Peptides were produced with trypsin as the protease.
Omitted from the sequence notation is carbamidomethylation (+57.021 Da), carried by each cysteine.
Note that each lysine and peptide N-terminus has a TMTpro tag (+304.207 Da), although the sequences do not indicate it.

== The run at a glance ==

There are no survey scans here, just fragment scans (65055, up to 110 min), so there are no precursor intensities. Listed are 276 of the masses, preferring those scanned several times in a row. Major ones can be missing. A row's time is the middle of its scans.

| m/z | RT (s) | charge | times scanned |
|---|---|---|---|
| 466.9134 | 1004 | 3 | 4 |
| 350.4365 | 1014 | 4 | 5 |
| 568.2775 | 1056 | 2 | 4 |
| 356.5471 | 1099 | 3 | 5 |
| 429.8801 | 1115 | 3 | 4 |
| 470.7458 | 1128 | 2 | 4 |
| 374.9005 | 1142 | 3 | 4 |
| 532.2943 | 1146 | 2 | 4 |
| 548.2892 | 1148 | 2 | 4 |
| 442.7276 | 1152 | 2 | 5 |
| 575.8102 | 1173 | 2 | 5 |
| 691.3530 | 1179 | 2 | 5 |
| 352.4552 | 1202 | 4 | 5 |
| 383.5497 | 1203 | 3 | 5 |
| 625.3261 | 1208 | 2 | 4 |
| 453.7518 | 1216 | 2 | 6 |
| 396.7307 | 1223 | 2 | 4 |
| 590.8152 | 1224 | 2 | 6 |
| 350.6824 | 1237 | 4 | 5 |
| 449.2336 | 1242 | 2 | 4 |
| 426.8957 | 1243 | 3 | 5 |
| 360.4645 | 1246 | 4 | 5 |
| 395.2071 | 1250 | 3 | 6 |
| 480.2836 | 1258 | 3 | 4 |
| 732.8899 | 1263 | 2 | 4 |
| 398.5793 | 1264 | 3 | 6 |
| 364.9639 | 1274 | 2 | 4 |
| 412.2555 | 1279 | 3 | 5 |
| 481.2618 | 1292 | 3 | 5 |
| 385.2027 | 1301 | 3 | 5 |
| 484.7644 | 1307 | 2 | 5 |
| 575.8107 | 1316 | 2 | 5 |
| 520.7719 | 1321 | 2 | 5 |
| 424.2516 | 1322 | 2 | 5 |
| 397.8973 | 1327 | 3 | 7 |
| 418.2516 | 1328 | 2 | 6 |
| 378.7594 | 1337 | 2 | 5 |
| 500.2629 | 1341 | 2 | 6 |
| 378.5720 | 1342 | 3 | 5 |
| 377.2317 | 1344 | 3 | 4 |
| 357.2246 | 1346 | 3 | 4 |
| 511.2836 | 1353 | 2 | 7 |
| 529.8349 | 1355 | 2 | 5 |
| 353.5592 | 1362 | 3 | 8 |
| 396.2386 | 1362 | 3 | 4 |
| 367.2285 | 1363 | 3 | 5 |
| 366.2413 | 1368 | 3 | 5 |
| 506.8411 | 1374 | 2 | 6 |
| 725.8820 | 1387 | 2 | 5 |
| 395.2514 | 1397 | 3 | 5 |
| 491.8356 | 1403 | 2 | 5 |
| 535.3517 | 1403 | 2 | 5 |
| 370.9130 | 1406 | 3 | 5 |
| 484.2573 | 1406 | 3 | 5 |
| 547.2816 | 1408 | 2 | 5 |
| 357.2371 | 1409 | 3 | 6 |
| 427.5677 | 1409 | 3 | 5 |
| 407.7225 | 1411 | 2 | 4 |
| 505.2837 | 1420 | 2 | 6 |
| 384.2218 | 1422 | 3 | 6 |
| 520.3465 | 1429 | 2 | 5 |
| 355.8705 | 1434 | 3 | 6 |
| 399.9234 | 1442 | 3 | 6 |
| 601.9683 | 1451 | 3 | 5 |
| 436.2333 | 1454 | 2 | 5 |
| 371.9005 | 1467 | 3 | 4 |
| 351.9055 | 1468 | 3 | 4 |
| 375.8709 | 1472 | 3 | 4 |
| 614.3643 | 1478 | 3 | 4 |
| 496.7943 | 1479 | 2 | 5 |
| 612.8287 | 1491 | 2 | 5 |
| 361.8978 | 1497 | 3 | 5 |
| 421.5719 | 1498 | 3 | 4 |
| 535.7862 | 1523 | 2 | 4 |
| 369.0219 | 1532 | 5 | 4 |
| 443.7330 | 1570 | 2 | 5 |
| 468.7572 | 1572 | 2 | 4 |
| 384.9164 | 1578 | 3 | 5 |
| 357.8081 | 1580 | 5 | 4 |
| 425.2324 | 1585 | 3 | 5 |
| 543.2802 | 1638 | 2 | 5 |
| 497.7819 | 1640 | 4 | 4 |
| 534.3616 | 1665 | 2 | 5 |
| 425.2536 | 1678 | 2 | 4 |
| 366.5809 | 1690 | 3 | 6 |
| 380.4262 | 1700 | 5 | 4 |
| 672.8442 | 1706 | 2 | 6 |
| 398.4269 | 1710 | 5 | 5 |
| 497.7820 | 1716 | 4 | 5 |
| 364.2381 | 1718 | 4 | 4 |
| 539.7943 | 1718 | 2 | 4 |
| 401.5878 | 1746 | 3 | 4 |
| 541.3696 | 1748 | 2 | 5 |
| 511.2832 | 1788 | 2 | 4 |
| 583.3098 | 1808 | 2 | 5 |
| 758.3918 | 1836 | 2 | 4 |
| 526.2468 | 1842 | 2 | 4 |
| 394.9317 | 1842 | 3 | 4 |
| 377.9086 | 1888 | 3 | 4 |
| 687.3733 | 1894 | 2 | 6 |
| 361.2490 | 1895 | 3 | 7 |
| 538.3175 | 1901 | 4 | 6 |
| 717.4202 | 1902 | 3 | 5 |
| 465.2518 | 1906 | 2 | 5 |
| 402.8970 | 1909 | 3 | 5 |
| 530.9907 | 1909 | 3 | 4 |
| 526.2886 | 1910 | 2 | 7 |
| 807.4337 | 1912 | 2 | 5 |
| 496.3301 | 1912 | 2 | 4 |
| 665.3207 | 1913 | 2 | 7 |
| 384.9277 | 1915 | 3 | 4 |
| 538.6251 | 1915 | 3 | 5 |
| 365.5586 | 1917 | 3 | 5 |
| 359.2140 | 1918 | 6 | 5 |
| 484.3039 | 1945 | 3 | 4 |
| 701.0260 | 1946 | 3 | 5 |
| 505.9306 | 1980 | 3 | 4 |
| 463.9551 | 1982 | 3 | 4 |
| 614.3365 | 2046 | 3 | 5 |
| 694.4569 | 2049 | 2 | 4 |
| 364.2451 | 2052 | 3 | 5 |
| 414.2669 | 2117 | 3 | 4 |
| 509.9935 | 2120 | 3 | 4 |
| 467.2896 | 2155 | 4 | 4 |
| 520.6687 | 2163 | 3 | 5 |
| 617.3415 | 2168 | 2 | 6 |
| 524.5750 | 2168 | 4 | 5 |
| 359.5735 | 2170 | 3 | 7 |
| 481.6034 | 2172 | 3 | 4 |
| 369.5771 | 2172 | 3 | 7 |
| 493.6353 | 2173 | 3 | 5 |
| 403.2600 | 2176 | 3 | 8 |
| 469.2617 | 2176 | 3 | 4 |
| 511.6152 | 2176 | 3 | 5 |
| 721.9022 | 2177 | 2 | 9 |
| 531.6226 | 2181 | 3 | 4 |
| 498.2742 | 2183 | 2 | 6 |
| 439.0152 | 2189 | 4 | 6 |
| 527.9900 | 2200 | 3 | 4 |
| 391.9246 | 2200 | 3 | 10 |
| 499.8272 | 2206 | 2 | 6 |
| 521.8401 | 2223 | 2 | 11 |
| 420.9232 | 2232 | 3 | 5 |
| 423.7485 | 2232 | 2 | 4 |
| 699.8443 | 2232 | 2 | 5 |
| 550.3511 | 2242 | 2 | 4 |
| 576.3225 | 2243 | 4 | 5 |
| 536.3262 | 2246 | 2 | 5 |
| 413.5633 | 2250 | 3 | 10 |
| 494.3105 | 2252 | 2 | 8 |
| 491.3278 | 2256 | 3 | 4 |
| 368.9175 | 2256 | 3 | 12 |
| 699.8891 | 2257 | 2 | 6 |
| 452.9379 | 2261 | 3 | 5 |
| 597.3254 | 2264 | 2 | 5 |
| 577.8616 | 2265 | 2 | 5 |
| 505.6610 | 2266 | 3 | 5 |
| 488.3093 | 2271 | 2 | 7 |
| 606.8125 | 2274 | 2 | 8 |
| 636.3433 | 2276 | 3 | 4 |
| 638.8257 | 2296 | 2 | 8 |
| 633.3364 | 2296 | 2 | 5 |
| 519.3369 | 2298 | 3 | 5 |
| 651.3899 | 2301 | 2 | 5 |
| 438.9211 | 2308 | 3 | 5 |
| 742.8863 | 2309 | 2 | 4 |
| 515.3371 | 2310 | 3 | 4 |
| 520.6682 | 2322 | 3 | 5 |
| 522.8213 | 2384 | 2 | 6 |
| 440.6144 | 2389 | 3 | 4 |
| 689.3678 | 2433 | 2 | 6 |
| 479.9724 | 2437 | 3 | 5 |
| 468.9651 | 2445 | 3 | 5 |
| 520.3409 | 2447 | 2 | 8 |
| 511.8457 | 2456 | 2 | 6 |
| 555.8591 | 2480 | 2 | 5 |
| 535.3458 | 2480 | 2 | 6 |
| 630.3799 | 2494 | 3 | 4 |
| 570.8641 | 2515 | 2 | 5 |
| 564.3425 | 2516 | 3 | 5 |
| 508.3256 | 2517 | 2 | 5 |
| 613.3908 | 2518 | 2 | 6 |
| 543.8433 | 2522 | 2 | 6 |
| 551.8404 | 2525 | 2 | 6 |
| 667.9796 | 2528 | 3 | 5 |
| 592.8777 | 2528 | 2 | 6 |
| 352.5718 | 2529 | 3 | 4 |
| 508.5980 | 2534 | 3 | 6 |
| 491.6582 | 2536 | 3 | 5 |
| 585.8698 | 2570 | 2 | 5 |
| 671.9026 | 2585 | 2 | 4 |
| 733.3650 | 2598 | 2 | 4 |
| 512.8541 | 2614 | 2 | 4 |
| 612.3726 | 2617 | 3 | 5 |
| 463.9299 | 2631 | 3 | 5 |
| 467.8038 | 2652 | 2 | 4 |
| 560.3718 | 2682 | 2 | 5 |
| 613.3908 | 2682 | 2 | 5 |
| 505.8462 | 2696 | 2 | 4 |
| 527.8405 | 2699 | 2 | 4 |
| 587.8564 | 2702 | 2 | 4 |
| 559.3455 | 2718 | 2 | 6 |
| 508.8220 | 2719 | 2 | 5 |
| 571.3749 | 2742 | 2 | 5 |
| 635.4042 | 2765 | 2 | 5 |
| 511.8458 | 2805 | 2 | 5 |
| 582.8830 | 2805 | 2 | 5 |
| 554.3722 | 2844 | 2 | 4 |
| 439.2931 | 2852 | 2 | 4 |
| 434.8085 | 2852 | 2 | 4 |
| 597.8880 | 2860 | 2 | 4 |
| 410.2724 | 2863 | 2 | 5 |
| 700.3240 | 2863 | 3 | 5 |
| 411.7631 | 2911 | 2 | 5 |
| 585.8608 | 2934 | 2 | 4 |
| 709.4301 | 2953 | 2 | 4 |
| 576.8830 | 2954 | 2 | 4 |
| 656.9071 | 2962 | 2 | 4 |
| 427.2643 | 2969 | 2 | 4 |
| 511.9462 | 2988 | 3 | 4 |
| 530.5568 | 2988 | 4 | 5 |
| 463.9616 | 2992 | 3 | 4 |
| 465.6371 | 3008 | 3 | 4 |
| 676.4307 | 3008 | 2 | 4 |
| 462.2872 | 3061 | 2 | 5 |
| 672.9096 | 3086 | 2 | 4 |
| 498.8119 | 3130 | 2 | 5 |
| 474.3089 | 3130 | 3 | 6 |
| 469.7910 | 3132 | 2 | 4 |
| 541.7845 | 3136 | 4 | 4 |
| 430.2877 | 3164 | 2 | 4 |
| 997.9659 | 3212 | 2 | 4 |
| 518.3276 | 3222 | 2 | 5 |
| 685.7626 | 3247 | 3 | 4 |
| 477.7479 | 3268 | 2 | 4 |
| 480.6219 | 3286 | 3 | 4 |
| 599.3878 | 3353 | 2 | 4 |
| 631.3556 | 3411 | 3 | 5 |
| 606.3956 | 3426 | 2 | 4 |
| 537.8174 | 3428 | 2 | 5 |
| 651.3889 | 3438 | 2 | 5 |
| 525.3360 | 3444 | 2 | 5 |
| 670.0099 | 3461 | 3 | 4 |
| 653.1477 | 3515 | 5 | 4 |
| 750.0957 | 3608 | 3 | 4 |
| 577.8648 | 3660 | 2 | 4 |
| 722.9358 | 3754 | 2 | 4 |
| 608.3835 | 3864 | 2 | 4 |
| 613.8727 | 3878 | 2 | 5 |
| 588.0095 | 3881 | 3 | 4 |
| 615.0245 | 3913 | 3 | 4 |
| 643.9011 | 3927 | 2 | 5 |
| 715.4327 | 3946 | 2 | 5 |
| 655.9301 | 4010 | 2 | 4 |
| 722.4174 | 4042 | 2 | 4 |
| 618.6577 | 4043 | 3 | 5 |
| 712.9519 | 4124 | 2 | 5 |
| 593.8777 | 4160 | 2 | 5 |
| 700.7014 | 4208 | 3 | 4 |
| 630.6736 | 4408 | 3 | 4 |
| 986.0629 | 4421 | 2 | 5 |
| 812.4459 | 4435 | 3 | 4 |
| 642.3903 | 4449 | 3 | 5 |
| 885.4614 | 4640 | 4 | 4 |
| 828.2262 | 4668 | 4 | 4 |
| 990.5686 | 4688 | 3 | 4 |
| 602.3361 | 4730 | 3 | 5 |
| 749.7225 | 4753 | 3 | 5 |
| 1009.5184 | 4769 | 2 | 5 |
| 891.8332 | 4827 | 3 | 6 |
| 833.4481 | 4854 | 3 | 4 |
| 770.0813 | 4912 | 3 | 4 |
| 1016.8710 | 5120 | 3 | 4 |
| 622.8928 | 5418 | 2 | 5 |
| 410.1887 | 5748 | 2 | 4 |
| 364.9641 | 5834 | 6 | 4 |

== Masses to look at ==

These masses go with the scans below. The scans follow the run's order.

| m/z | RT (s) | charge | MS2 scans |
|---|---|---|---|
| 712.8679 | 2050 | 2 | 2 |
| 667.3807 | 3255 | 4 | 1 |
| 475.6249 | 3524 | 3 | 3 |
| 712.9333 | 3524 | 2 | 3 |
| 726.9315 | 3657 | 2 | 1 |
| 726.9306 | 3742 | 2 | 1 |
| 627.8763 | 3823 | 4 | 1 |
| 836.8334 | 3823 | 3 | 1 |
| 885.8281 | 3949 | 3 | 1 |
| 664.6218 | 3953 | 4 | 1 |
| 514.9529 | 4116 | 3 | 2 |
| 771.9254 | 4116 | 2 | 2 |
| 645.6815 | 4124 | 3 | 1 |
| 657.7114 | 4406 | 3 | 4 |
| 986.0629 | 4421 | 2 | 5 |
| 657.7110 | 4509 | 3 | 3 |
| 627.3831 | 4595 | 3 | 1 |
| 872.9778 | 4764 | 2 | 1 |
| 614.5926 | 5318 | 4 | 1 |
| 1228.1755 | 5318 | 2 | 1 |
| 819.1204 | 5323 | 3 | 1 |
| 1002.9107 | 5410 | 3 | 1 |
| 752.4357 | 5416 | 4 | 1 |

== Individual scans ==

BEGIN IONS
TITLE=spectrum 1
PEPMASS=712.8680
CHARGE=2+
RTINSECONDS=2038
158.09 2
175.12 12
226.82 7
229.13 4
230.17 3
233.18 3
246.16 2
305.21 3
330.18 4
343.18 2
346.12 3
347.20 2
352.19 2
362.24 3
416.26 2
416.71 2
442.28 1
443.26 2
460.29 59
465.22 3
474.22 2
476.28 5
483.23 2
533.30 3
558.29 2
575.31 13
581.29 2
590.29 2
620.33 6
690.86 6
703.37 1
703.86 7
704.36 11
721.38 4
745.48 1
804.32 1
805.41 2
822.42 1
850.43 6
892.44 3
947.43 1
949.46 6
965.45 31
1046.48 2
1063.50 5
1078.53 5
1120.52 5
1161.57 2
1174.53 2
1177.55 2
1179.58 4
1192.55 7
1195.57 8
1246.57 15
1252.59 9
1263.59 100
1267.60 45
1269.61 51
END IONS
Interpretation: GNGSTEDLTAR (99%)
Fragment annotation: 175.12 y1; 246.16 y2; 347.20 y3; 460.29 y4; 575.31 y5; 704.36 y6; 805.41 y7; 892.44 y8; 949.46 y9; 1063.50 y10; 362.24 b1; 476.28 b2; 533.30 b3; 620.33 b4; 721.38 b5; 850.43 b6; 965.45 b7; 1078.53 b8; 1179.58 b9; 158.09 y1-NH3; 229.13 y2-NH3; 330.18 y3-NH3; 442.28 y4-H2O; 443.26 y4-NH3; 558.29 y5-NH3; 1046.48 y10-NH3; 703.37 b5-H2O; 947.43 b7-H2O; 1161.57 b9-H2O; 703.86 parent-H2O++; 346.12 internal TED; 305.21 tag ion

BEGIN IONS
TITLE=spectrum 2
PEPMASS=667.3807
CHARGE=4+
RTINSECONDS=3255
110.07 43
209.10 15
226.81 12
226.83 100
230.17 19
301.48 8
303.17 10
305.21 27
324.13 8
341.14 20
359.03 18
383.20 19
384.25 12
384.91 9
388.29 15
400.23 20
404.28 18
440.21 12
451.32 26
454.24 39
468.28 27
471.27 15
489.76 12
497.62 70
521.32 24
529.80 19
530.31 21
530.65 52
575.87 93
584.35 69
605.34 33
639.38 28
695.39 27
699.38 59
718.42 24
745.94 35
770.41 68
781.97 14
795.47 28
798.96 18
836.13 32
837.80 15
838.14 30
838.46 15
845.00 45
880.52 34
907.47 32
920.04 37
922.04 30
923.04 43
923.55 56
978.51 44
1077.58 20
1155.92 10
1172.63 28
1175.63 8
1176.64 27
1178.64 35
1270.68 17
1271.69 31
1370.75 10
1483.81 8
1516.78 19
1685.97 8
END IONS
Interpretation: YHIKPENVVAHADIAPQR (99%)
Fragment annotation: 400.23 y3; 471.27 y4; 584.35 y5; 699.38 y6; 770.41 y7; 907.47 y8; 454.24 y8++; 978.51 y9; 489.76 y9++; 1077.58 y10; 1176.64 y11; 1516.78 y14; 468.28 b1; 605.34 b2; 718.42 b3; 575.87 b4++; 384.25 b4+++; 745.94 b7++; 497.62 b7+++; 795.47 b8++; 530.65 b8+++; 845.00 b9++; 880.52 b10++; 383.20 y3-NH3; 209.10 internal AH; 324.13 internal HAD; 341.14 internal PEN; 440.21 internal PENV; 110.07 immonium H; 305.21 tag ion

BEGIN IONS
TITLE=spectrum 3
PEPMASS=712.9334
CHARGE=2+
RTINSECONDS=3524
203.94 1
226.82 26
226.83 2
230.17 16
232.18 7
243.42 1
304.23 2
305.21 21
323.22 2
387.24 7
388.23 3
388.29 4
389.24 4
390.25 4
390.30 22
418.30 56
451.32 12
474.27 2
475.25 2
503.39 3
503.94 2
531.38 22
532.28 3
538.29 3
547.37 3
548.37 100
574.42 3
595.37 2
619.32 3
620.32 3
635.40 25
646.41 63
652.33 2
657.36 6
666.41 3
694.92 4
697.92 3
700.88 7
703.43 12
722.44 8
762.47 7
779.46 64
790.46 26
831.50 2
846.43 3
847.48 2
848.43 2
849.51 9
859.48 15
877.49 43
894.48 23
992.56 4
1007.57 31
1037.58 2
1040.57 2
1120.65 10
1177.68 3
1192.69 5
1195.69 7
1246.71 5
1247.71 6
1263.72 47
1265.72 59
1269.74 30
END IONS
Interpretation: LLDGSSPK (99%)
Fragment annotation: 451.32 y1; 548.37 y2; 635.40 y3; 722.44 y4; 779.46 y5; 894.48 y6; 1007.57 y7; 418.30 b1; 531.38 b2; 646.41 b3; 703.43 b4; 790.46 b5; 877.49 b6; 859.48 b6-H2O; 390.30 a1; 503.39 a2; 762.47 a5; 305.21 tag ion

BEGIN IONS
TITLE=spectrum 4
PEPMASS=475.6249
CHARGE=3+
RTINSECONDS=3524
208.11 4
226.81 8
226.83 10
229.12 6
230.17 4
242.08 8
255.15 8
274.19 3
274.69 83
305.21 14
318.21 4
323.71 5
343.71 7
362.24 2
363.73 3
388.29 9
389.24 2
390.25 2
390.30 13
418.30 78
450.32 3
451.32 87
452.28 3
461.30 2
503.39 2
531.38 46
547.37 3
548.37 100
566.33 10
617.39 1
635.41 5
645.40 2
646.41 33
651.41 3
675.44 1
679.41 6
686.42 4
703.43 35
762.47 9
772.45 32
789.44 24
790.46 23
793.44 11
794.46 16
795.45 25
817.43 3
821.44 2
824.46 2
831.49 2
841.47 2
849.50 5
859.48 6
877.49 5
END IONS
The same neutral mass as scan 3, in a different charge state and at about the same time. Shared peaks include that scan's b2, b3, b4, b5, b6, y1, y2 and y3.
Interpretation: LLDGSSPK (99%)
Fragment annotation: 451.32 y1; 548.37 y2; 274.69 y2++; 635.41 y3; 318.21 y3++; 418.30 b1; 531.38 b2; 646.41 b3; 703.43 b4; 790.46 b5; 877.49 b6; 617.39 y3-H2O; 772.45 b5-H2O; 859.48 b6-H2O; 390.30 a1; 503.39 a2; 675.44 a4; 762.47 a5; 849.50 a6; 229.12 internal LD; 305.21 tag ion

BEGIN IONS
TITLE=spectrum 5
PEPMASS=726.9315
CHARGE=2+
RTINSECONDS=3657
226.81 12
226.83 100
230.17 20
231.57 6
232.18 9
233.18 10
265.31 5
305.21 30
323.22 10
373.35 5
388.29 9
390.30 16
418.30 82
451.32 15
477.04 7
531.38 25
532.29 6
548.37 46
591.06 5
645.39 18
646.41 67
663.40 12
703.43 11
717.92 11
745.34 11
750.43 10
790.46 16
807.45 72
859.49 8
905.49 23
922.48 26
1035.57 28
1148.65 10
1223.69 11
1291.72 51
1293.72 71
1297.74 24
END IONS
Compared with scan 4, this peptide measures about 28.00 Da heavier. Recurring here: scan 4's b1, b2, b3, b4, b5, y1 and y2. Shifted by that mass: scan 4's b6 to 905.49, y3 to 663.40.
Interpretation: LLDGSS[Formyl]PK (90%)
Fragment annotation: 451.32 y1; 548.37 y2; 663.40 y3; 750.43 y4; 807.45 y5; 922.48 y6; 1035.57 y7; 418.30 b1; 531.38 b2; 646.41 b3; 703.43 b4; 790.46 b5; 905.49 b6; 645.39 y3-H2O; 390.30 a1; 717.92 parent-H2O++; 305.21 tag ion

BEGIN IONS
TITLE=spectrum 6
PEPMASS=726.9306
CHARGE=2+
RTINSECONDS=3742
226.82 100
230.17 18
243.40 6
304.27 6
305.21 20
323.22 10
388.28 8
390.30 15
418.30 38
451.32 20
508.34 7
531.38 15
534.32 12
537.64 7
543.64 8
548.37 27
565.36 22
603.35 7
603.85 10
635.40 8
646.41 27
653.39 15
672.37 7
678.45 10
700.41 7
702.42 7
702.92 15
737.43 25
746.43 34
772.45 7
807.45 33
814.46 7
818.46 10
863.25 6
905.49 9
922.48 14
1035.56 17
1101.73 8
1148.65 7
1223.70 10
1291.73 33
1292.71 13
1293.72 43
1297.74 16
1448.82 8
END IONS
Same precursor as scan 5. A modification may sit on another residue here, which would move the fragments between the two sites. Recurring here: that scan's b2, b3, b6, y1, y2, y5, y6 and y7.
Interpretation: LLDGS[Formyl]SPK (85%)
Fragment annotation: 451.32 y1; 548.37 y2; 635.40 y3; 807.45 y5; 922.48 y6; 1035.56 y7; 418.30 b1; 531.38 b2; 646.41 b3; 818.46 b5; 905.49 b6; 390.30 a1; 305.21 tag ion

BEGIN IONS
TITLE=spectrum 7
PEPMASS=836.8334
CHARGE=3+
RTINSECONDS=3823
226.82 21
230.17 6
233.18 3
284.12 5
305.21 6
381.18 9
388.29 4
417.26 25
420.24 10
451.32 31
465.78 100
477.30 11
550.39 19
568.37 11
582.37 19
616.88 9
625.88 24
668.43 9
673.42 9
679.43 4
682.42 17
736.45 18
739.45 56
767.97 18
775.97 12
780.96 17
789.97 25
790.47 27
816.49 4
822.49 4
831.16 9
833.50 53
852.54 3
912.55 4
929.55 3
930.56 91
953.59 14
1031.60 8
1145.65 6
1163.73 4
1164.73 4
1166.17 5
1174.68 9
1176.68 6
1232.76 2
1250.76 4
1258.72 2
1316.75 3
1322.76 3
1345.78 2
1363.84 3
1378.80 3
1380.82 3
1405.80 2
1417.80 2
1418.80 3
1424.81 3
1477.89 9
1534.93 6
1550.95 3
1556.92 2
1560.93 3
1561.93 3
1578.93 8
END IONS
Interpretation: DKTPLSLNTPPGEVK (99%)
Fragment annotation: 451.32 y1; 550.39 y2; 679.43 y3; 736.45 y4; 833.50 y5; 417.26 y5++; 930.56 y6; 465.78 y6++; 1031.60 y7; 1145.65 y8; 1258.72 y9; 420.24 b1; 852.54 b2; 953.59 b3; 477.30 b3++; 1163.73 b5; 582.37 b5++; 1250.76 b6; 625.88 b6++; 1363.84 b7; 682.42 b7++; 1477.89 b8; 739.45 b8++; 1578.93 b9; 789.97 b9++; 912.55 y6-H2O; 1232.76 b6-H2O; 616.88 b6-H2O++; 673.42 b7-H2O++; 1560.93 b9-H2O; 780.96 b9-H2O++; 1550.95 a9; 831.16 parent-NH3+++; 284.12 internal PGE; 381.18 internal PPGE; 305.21 tag ion; 790.47 b9++ 13C; 1164.73 b5 13C; 1561.93 b9-H2O 13C

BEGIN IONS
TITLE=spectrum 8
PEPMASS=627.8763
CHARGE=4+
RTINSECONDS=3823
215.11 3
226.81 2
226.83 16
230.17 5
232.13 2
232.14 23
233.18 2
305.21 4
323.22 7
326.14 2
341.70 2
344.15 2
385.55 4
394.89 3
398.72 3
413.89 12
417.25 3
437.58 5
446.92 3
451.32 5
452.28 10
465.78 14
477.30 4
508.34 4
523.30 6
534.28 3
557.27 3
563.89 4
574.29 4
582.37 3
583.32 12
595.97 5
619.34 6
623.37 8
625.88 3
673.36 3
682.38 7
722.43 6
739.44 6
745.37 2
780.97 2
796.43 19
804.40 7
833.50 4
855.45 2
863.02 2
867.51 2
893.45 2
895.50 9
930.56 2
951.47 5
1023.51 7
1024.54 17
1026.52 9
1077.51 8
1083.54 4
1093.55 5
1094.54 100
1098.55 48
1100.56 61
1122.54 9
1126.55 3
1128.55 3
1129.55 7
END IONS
Same neutral mass as scan 7, at another charge and at about the same time. Recurring here: that scan's b5++, b6++, b8++, y1, y5, y5++, y6 and y6++.
Interpretation: DKTPLSLNTPPGEVK (90%)
Fragment annotation: 451.32 y1; 833.50 y5; 417.25 y5++; 930.56 y6; 465.78 y6++; 477.30 b3++; 582.37 b5++; 625.88 b6++; 739.44 b8++; 780.97 b9-H2O++; 623.37 parent-H2O++++; 305.21 tag ion

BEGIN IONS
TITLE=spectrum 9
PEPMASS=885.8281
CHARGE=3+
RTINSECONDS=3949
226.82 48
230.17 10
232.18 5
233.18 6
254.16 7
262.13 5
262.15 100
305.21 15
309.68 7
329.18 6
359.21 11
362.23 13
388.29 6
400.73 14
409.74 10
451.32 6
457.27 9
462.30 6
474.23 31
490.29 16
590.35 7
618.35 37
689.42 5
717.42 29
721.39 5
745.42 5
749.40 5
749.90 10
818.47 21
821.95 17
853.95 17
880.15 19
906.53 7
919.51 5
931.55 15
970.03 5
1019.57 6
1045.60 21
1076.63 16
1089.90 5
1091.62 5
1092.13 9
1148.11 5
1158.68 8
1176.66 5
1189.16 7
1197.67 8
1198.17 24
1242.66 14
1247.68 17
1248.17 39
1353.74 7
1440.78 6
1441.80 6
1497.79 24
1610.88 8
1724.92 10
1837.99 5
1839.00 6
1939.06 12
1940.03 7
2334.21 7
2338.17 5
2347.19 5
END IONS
Interpretation: GQQVTLNLGSNYGLKPDSR (99%)
Fragment annotation: 262.15 y2; 474.23 y4; 906.53 y5; 1076.63 y7; 1353.74 y9; 1440.78 y10; 1497.79 y11; 749.40 y11++; 1610.88 y12; 1724.92 y13; 1837.99 y14; 919.51 y14++; 1939.06 y15; 970.03 y15++; 1019.57 y16++; 362.23 b1; 490.29 b2; 618.35 b3; 717.42 b4; 818.47 b5; 931.55 b6; 1045.60 b7; 1158.68 b8; 1091.62 b15++; 1197.67 b17++; 853.95 y13-H2O++; 1189.16 b17-NH3++; 462.30 a2; 590.35 a3; 689.42 a4; 880.15 parent-NH3+++; 329.18 internal QVT; 305.21 tag ion; 1839.00 y14 13C

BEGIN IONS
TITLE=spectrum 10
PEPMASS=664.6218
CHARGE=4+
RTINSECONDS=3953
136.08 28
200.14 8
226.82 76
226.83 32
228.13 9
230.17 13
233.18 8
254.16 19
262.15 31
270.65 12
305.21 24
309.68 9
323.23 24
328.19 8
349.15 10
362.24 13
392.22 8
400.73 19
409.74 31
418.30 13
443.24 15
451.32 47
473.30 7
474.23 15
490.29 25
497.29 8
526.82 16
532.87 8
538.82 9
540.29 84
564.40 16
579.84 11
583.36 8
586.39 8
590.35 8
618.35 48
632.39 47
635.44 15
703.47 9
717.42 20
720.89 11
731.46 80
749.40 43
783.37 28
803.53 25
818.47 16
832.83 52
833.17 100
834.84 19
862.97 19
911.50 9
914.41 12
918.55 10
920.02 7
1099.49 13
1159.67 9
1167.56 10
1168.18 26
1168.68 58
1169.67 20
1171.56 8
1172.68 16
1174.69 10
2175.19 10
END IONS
The same neutral mass as scan 9, in a different charge state and at about the same time. Recurring here: scan 9's b1, b2, b3, b4, b5, y2, y4 and y11++.
Interpretation: GQQVTLNLGSNYGLKPDSR (99%)
Fragment annotation: 262.15 y2; 474.23 y4; 538.82 y7++; 720.89 y10++; 749.40 y11++; 862.97 y13++; 362.24 b1; 490.29 b2; 618.35 b3; 717.42 b4; 818.47 b5; 590.35 a3; 136.08 immonium Y; 305.21 tag ion

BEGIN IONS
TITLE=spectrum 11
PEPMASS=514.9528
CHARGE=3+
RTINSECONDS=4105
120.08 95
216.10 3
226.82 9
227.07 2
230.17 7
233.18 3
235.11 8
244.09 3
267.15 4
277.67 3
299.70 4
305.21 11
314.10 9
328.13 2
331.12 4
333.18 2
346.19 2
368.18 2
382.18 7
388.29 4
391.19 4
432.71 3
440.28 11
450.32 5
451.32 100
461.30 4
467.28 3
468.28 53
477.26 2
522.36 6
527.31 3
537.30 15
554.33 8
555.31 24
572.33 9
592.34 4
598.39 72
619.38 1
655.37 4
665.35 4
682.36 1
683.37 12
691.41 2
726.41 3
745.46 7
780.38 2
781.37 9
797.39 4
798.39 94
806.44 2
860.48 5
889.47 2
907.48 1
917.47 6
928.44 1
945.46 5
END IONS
Interpretation: YSQDFFK (99%)
Fragment annotation: 451.32 y1; 598.39 y2; 299.70 y2++; 745.46 y3; 860.48 y4; 468.28 b1; 555.31 b2; 683.37 b3; 798.39 b4; 945.46 b5; 537.30 b2-H2O; 665.35 b3-H2O; 780.38 b4-H2O; 781.37 b4-NH3; 928.44 b5-NH3; 440.28 a1; 527.31 a2; 655.37 a3; 917.47 a5; 216.10 internal SQ; 244.09 internal QD; 331.12 internal SQD; 120.08 immonium F; 305.21 tag ion

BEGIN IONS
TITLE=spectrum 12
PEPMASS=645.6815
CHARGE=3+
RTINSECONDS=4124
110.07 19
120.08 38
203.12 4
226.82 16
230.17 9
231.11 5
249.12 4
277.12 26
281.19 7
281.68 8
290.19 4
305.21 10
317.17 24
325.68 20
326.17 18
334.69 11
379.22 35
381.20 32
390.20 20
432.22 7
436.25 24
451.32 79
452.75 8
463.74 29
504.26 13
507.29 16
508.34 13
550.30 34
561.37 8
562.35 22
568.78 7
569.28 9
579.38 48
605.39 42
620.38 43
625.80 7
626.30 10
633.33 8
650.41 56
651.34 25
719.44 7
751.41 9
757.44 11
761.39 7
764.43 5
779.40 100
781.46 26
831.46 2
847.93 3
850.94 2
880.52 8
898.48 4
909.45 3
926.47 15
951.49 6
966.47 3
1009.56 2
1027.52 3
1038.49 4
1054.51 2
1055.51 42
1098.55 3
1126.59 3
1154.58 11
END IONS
Interpretation: MNTQFEVMAQK (99%)
Fragment annotation: 451.32 y1; 579.38 y2; 290.19 y2++; 650.41 y3; 781.46 y4; 880.52 y5; 1009.56 y6; 436.25 b1; 550.30 b2; 651.34 b3; 779.40 b4; 926.47 b5; 1055.51 b6; 1154.58 b7; 561.37 y2-H2O; 562.35 y2-NH3; 281.68 y2-NH3++; 764.43 y4-NH3; 633.33 b3-H2O; 761.39 b4-H2O; 909.45 b5-NH3; 1038.49 b6-NH3; 751.41 a4; 898.48 a5; 1027.52 a6; 1126.59 a7; 203.12 internal VM-CO; 231.11 internal VM; 249.12 internal FE-CO; 277.12 internal FE; 120.08 immonium F; 305.21 tag ion

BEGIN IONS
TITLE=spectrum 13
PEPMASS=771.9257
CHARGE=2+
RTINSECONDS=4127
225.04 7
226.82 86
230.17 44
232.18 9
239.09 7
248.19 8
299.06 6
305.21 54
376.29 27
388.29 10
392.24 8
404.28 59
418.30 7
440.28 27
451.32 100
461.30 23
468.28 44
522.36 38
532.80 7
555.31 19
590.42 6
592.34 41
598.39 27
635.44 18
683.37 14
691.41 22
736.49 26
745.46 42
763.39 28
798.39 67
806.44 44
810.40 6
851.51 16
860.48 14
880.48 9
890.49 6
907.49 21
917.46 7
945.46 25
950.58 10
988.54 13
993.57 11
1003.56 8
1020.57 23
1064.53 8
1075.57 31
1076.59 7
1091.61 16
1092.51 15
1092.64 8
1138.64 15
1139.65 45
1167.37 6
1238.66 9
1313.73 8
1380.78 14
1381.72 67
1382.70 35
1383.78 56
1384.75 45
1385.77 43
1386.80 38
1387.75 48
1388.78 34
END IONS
Same neutral mass as scan 11, in a different charge state and at about the same time. Shared peaks include scan 11's b2, b3, b4, b5, y1, y2, y3 and y4.
Interpretation: YSQDFFK (99%)
Fragment annotation: 451.32 y1; 598.39 y2; 745.46 y3; 860.48 y4; 988.54 y5; 1075.57 y6; 468.28 b1; 555.31 b2; 683.37 b3; 798.39 b4; 945.46 b5; 440.28 a1; 917.46 a5; 305.21 tag ion

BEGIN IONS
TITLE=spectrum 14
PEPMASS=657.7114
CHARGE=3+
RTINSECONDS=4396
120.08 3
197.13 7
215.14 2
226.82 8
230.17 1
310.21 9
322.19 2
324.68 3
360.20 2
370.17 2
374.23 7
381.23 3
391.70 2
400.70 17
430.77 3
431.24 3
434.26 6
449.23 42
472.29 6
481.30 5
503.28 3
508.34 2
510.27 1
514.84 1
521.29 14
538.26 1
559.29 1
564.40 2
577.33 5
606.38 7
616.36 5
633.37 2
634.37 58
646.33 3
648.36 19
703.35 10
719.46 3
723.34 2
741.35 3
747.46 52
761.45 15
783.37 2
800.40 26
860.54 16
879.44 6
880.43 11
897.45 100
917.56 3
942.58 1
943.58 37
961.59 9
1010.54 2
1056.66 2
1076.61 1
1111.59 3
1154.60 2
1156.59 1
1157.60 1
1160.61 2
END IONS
Interpretation: ESILLTIPPGSQAGQR (99%)
Fragment annotation: 360.20 y3; 431.24 y4; 559.29 y5; 646.33 y6; 703.35 y7; 800.40 y8; 400.70 y8++; 897.45 y9; 449.23 y9++; 1010.54 y10; 1111.59 y11; 434.26 b1; 521.29 b2; 634.37 b3; 747.46 b4; 860.54 b5; 961.59 b6; 783.37 y8-NH3; 391.70 y8-H2O++; 879.44 y9-H2O; 880.43 y9-NH3; 503.28 b2-H2O; 616.36 b3-H2O; 943.58 b6-H2O; 1056.66 b7-H2O; 606.38 a3; 719.46 a4; 197.13 internal LT-H2O; 215.14 internal LT; 370.17 internal PGSQ; 538.26 internal PPGSQA

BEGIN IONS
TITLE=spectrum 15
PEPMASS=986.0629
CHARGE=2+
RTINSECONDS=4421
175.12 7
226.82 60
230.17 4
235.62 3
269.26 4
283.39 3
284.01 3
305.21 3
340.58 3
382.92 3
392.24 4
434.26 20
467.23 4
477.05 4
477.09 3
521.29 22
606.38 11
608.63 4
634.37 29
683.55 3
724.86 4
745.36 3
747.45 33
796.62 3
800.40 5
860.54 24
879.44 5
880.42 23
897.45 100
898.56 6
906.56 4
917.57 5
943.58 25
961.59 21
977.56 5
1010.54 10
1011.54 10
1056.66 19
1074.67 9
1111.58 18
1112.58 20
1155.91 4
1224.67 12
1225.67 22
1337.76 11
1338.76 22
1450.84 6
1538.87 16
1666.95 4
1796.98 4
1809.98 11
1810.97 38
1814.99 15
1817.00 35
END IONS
The same neutral mass as scan 14, in a different charge state and at about the same time. The peaks in common include scan 14's b3, b4, b5, b6, y8, y9, y10 and y11.
Interpretation: ESILLTIPPGSQAGQR (99%)
Fragment annotation: 175.12 y1; 800.40 y8; 897.45 y9; 1010.54 y10; 1111.58 y11; 1224.67 y12; 1337.76 y13; 1450.84 y14; 434.26 b1; 521.29 b2; 634.37 b3; 747.45 b4; 860.54 b5; 961.59 b6; 1074.67 b7; 1796.98 b15; 879.44 y9-H2O; 880.42 y9-NH3; 943.58 b6-H2O; 1056.66 b7-H2O; 606.38 a3; 977.56 parent-NH3++; 305.21 tag ion; 1011.54 y10 13C; 1112.58 y11 13C

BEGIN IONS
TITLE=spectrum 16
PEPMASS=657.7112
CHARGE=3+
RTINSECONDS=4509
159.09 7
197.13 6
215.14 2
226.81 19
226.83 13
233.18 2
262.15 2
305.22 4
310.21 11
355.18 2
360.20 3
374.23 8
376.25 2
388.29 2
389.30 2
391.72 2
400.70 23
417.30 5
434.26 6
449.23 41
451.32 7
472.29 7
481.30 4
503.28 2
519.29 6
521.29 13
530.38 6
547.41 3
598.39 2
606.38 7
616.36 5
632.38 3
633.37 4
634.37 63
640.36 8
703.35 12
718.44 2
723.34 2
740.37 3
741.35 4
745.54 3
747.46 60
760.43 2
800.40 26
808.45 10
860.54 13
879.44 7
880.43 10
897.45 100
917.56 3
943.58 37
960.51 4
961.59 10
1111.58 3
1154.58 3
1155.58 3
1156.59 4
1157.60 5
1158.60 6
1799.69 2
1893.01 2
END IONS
Same neutral mass as scan 15, in a different charge state. The peaks in common include that scan's b2, b3, b4, b5, b6, y8, y9 and y11.
Interpretation: ESILLTIPPGSQAGQR (99%)
Fragment annotation: 360.20 y3; 703.35 y7; 800.40 y8; 400.70 y8++; 897.45 y9; 449.23 y9++; 1111.58 y11; 434.26 b1; 521.29 b2; 634.37 b3; 747.46 b4; 860.54 b5; 961.59 b6; 879.44 y9-H2O; 880.43 y9-NH3; 760.43 y15-H2O++; 503.28 b2-H2O; 616.36 b3-H2O; 943.58 b6-H2O; 606.38 a3; 197.13 internal LT-H2O; 215.14 internal LT; 305.22 tag ion

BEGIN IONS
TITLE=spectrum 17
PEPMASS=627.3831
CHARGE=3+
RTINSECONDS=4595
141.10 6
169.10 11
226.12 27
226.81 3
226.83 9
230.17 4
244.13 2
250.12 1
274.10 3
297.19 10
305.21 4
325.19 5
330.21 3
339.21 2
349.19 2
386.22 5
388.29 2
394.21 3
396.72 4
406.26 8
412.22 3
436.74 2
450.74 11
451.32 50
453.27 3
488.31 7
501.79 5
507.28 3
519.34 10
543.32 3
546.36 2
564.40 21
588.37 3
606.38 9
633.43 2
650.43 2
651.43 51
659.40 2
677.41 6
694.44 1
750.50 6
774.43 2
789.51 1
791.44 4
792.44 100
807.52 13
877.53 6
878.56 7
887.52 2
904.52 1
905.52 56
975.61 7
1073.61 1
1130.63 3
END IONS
Interpretation: TLSADLPAGVSLK (99%)
Fragment annotation: 451.32 y1; 564.40 y2; 651.43 y3; 750.50 y4; 807.52 y5; 878.56 y6; 975.61 y7; 488.31 y7++; 406.26 b1; 519.34 b2; 606.38 b3; 677.41 b4; 792.44 b5; 905.52 b6; 1073.61 b8; 1130.63 b9; 633.43 y3-H2O; 789.51 y5-H2O; 588.37 b3-H2O; 659.40 b4-H2O; 774.43 b5-H2O; 887.52 b6-H2O; 877.53 a6; 141.10 internal PA-CO; 169.10 internal PA; 226.12 internal PAG; 244.13 internal GVS; 274.10 internal SAD; 325.19 internal PAGV; 412.22 internal PAGVS; 305.21 tag ion

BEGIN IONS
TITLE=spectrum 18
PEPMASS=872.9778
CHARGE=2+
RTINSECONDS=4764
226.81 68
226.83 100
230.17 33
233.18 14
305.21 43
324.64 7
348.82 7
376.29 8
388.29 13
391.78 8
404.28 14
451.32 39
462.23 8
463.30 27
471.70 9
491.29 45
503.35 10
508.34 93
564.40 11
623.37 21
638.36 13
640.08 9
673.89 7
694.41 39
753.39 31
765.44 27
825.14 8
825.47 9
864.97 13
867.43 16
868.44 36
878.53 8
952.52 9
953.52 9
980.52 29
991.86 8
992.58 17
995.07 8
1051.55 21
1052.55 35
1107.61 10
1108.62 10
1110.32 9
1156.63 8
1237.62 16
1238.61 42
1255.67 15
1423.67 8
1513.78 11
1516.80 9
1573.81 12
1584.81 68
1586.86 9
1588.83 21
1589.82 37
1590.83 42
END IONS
Interpretation: WFDNLAAN[Deamidated]GK (99%)
Fragment annotation: 451.32 y1; 508.34 y2; 623.37 y3; 694.41 y4; 765.44 y5; 878.53 y6; 992.58 y7; 1107.61 y8; 491.29 b1; 638.36 b2; 753.39 b3; 867.43 b4; 980.52 b5; 1051.55 b6; 1237.62 b8; 463.30 a1; 952.52 a5; 305.21 tag ion; 953.52 a5 13C; 1108.62 y8 13C

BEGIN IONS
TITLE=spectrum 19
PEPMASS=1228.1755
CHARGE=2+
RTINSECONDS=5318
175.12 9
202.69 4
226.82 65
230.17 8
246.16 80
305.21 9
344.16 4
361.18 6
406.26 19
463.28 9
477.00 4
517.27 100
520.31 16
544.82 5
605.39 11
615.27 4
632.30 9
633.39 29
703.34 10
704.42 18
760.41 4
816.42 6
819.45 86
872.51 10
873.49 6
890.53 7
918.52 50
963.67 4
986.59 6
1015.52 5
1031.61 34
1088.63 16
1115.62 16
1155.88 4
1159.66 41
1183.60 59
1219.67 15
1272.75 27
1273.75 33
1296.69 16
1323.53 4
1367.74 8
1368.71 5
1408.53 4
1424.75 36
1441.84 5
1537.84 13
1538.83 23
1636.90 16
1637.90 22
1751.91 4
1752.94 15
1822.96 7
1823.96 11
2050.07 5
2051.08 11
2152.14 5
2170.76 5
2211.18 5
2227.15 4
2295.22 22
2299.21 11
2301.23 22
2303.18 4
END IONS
Interpretation: TGGLADVIGALPAAQIADGVDAR (99%)
Fragment annotation: 175.12 y1; 246.16 y2; 361.18 y3; 517.27 y5; 632.30 y6; 703.34 y7; 816.42 y8; 1015.52 y10; 1183.60 y12; 1296.69 y13; 1367.74 y14; 1424.75 y15; 1537.84 y16; 1636.90 y17; 1751.91 y18; 1822.96 y19; 406.26 b1; 463.28 b2; 520.31 b3; 633.39 b4; 704.42 b5; 819.45 b6; 918.52 b7; 1031.61 b8; 1088.63 b9; 1159.66 b10; 1272.75 b11; 344.16 y3-NH3; 615.27 y6-NH3; 760.41 y16-H2O++; 605.39 a4; 890.53 a7; 1219.67 parent-NH3++; 305.21 tag ion; 1273.75 b11 13C; 1538.83 y16 13C; 1637.90 y17 13C; 1823.96 y19 13C

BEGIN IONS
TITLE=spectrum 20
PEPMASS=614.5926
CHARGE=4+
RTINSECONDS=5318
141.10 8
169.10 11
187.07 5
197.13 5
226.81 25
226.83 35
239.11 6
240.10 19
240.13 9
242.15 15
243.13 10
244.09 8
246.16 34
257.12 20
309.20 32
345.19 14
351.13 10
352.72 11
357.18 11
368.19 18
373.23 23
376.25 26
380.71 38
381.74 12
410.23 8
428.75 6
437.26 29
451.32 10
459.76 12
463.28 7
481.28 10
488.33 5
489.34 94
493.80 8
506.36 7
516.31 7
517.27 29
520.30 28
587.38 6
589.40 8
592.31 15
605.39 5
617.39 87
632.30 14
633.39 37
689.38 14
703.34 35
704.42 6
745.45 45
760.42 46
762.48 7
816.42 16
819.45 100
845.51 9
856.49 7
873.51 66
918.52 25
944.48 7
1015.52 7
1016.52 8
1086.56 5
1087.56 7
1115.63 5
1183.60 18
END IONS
The same neutral mass as scan 19, at another charge and at about the same time. Recurring here: scan 19's b7, y2, y5, y6, y7, y8, y10 and y12.
Interpretation: TGGLADVIGALPAAQIADGVDAR (99%)
Fragment annotation: 246.16 y2; 517.27 y5; 632.30 y6; 703.34 y7; 816.42 y8; 944.48 y9; 1015.52 y10; 1086.56 y11; 1183.60 y12; 592.31 y12++; 463.28 b2; 520.30 b3; 633.39 b4; 704.42 b5; 819.45 b6; 918.52 b7; 760.42 y16-H2O++; 240.13 internal PAA; 242.15 internal GLA; 244.09 internal ADG; 357.18 internal GLAD; 368.19 internal PAAQ; 481.28 internal PAAQI; 1016.52 y10 13C; 1087.56 y11 13C

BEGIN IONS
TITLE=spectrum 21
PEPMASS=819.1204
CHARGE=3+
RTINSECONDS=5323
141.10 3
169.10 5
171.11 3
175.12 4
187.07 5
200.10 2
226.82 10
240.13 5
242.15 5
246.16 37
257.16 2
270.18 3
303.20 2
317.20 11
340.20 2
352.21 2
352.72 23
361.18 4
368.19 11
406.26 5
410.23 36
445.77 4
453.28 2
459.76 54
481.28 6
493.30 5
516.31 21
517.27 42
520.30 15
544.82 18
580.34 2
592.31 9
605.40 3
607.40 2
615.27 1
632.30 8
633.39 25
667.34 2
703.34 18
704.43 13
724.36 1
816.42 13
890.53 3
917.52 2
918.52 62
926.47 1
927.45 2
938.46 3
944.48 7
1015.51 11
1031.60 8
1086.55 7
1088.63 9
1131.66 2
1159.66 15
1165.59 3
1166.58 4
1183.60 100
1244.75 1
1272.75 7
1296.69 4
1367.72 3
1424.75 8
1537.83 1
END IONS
Same neutral mass as scan 20, in a different charge state and at about the same time. Shared peaks include scan 20's y6, y7, y8, y9, y10, y11, y12 and y12++.
Interpretation: TGGLADVIGALPAAQIADGVDAR (99%)
Fragment annotation: 175.12 y1; 246.16 y2; 361.18 y3; 517.27 y5; 632.30 y6; 703.34 y7; 816.42 y8; 944.48 y9; 1015.51 y10; 1086.55 y11; 1183.60 y12; 592.31 y12++; 1296.69 y13; 1367.72 y14; 1424.75 y15; 1537.83 y16; 406.26 b1; 520.30 b3; 633.39 b4; 704.43 b5; 918.52 b7; 1031.60 b8; 1088.63 b9; 1159.66 b10; 1272.75 b11; 615.27 y6-NH3; 926.47 y9-H2O; 927.45 y9-NH3; 1165.59 y12-H2O; 1166.58 y12-NH3; 605.40 a4; 890.53 a7; 1131.66 a10; 1244.75 a11; 141.10 internal PA-CO; 169.10 internal PA; 171.11 internal GL; 187.07 internal AD; 200.10 internal AQ; 240.13 internal PAA; 242.15 internal QI; 270.18 internal VIG; 368.19 internal PAAQ; 481.28 internal PAAQI

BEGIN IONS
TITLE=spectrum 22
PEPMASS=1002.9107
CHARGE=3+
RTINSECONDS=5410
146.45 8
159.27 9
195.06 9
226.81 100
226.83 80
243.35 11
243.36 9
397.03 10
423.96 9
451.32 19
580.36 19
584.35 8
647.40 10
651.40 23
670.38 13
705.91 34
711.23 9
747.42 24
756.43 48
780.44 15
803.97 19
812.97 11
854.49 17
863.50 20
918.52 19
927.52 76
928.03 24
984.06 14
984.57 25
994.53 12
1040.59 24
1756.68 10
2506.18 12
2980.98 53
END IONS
Interpretation: SKN[Deamidated]DITAATLTQIIFEAEK (90%)
Fragment annotation: 451.32 y1; 580.36 y2; 651.40 y3; 780.44 y4; 927.52 y5; 1040.59 y6; 584.35 b5++; 670.38 b7++; 705.91 b8++; 756.43 b9++; 812.97 b10++; 863.50 b11++; 984.06 b13++; 747.42 b9-H2O++; 803.97 b10-H2O++; 854.49 b11-H2O++; 918.52 b12-H2O++; 984.57 b13++ 13C

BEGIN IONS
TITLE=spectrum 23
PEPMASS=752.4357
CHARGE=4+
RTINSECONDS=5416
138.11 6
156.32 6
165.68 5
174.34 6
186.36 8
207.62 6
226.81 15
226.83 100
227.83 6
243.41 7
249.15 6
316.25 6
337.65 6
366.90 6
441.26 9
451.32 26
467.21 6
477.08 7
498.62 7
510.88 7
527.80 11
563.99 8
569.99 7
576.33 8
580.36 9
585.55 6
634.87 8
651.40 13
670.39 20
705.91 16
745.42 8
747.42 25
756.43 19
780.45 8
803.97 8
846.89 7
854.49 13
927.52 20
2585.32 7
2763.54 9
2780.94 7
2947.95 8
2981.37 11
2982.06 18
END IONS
The same neutral mass as scan 22, at another charge and at about the same time. Recurring here: that scan's b7++, b8++, b9++, y1, y2, y3, y4 and y5.
Interpretation: SKN[Deamidated]DITAATLTQIIFEAEK (95%)
Fragment annotation: 451.32 y1; 580.36 y2; 651.40 y3; 780.45 y4; 927.52 y5; 527.80 b4++; 634.87 b6++; 670.39 b7++; 705.91 b8++; 756.43 b9++; 747.42 b9-H2O++; 803.97 b10-H2O++; 854.49 b11-H2O++

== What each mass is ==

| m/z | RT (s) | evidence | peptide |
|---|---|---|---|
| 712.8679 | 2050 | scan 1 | GNGSTEDLTAR |
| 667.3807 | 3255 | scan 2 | YHIKPENVVAHADIAPQR |
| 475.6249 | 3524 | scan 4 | LLDGSSPK |
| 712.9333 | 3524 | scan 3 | LLDGSSPK |
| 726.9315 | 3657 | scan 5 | LLDGSS[Formyl]PK |
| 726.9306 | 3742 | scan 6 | LLDGS[Formyl]SPK |
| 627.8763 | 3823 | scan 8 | DKTPLSLNTPPGEVK |
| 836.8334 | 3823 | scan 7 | DKTPLSLNTPPGEVK |
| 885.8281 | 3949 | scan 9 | GQQVTLNLGSNYGLKPDSR |
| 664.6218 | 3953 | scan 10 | GQQVTLNLGSNYGLKPDSR |
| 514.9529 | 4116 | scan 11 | YSQDFFK |
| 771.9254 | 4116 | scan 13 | YSQDFFK |
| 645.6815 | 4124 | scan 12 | MNTQFEVMAQK |
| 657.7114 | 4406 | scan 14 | ESILLTIPPGSQAGQR |
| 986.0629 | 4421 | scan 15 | ESILLTIPPGSQAGQR |
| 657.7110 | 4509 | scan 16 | ESILLTIPPGSQAGQR |
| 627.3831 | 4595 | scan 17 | TLSADLPAGVSLK |
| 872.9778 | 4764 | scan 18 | WFDNLAAN[Deamidated]GK |
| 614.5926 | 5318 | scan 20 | TGGLADVIGALPAAQIADGVDAR |
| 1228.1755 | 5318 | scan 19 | TGGLADVIGALPAAQIADGVDAR |
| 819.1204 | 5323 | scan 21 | TGGLADVIGALPAAQIADGVDAR |
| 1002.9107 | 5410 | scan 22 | SKN[Deamidated]DITAATLTQIIFEAEK |
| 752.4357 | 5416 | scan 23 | SKN[Deamidated]DITAATLTQIIFEAEK |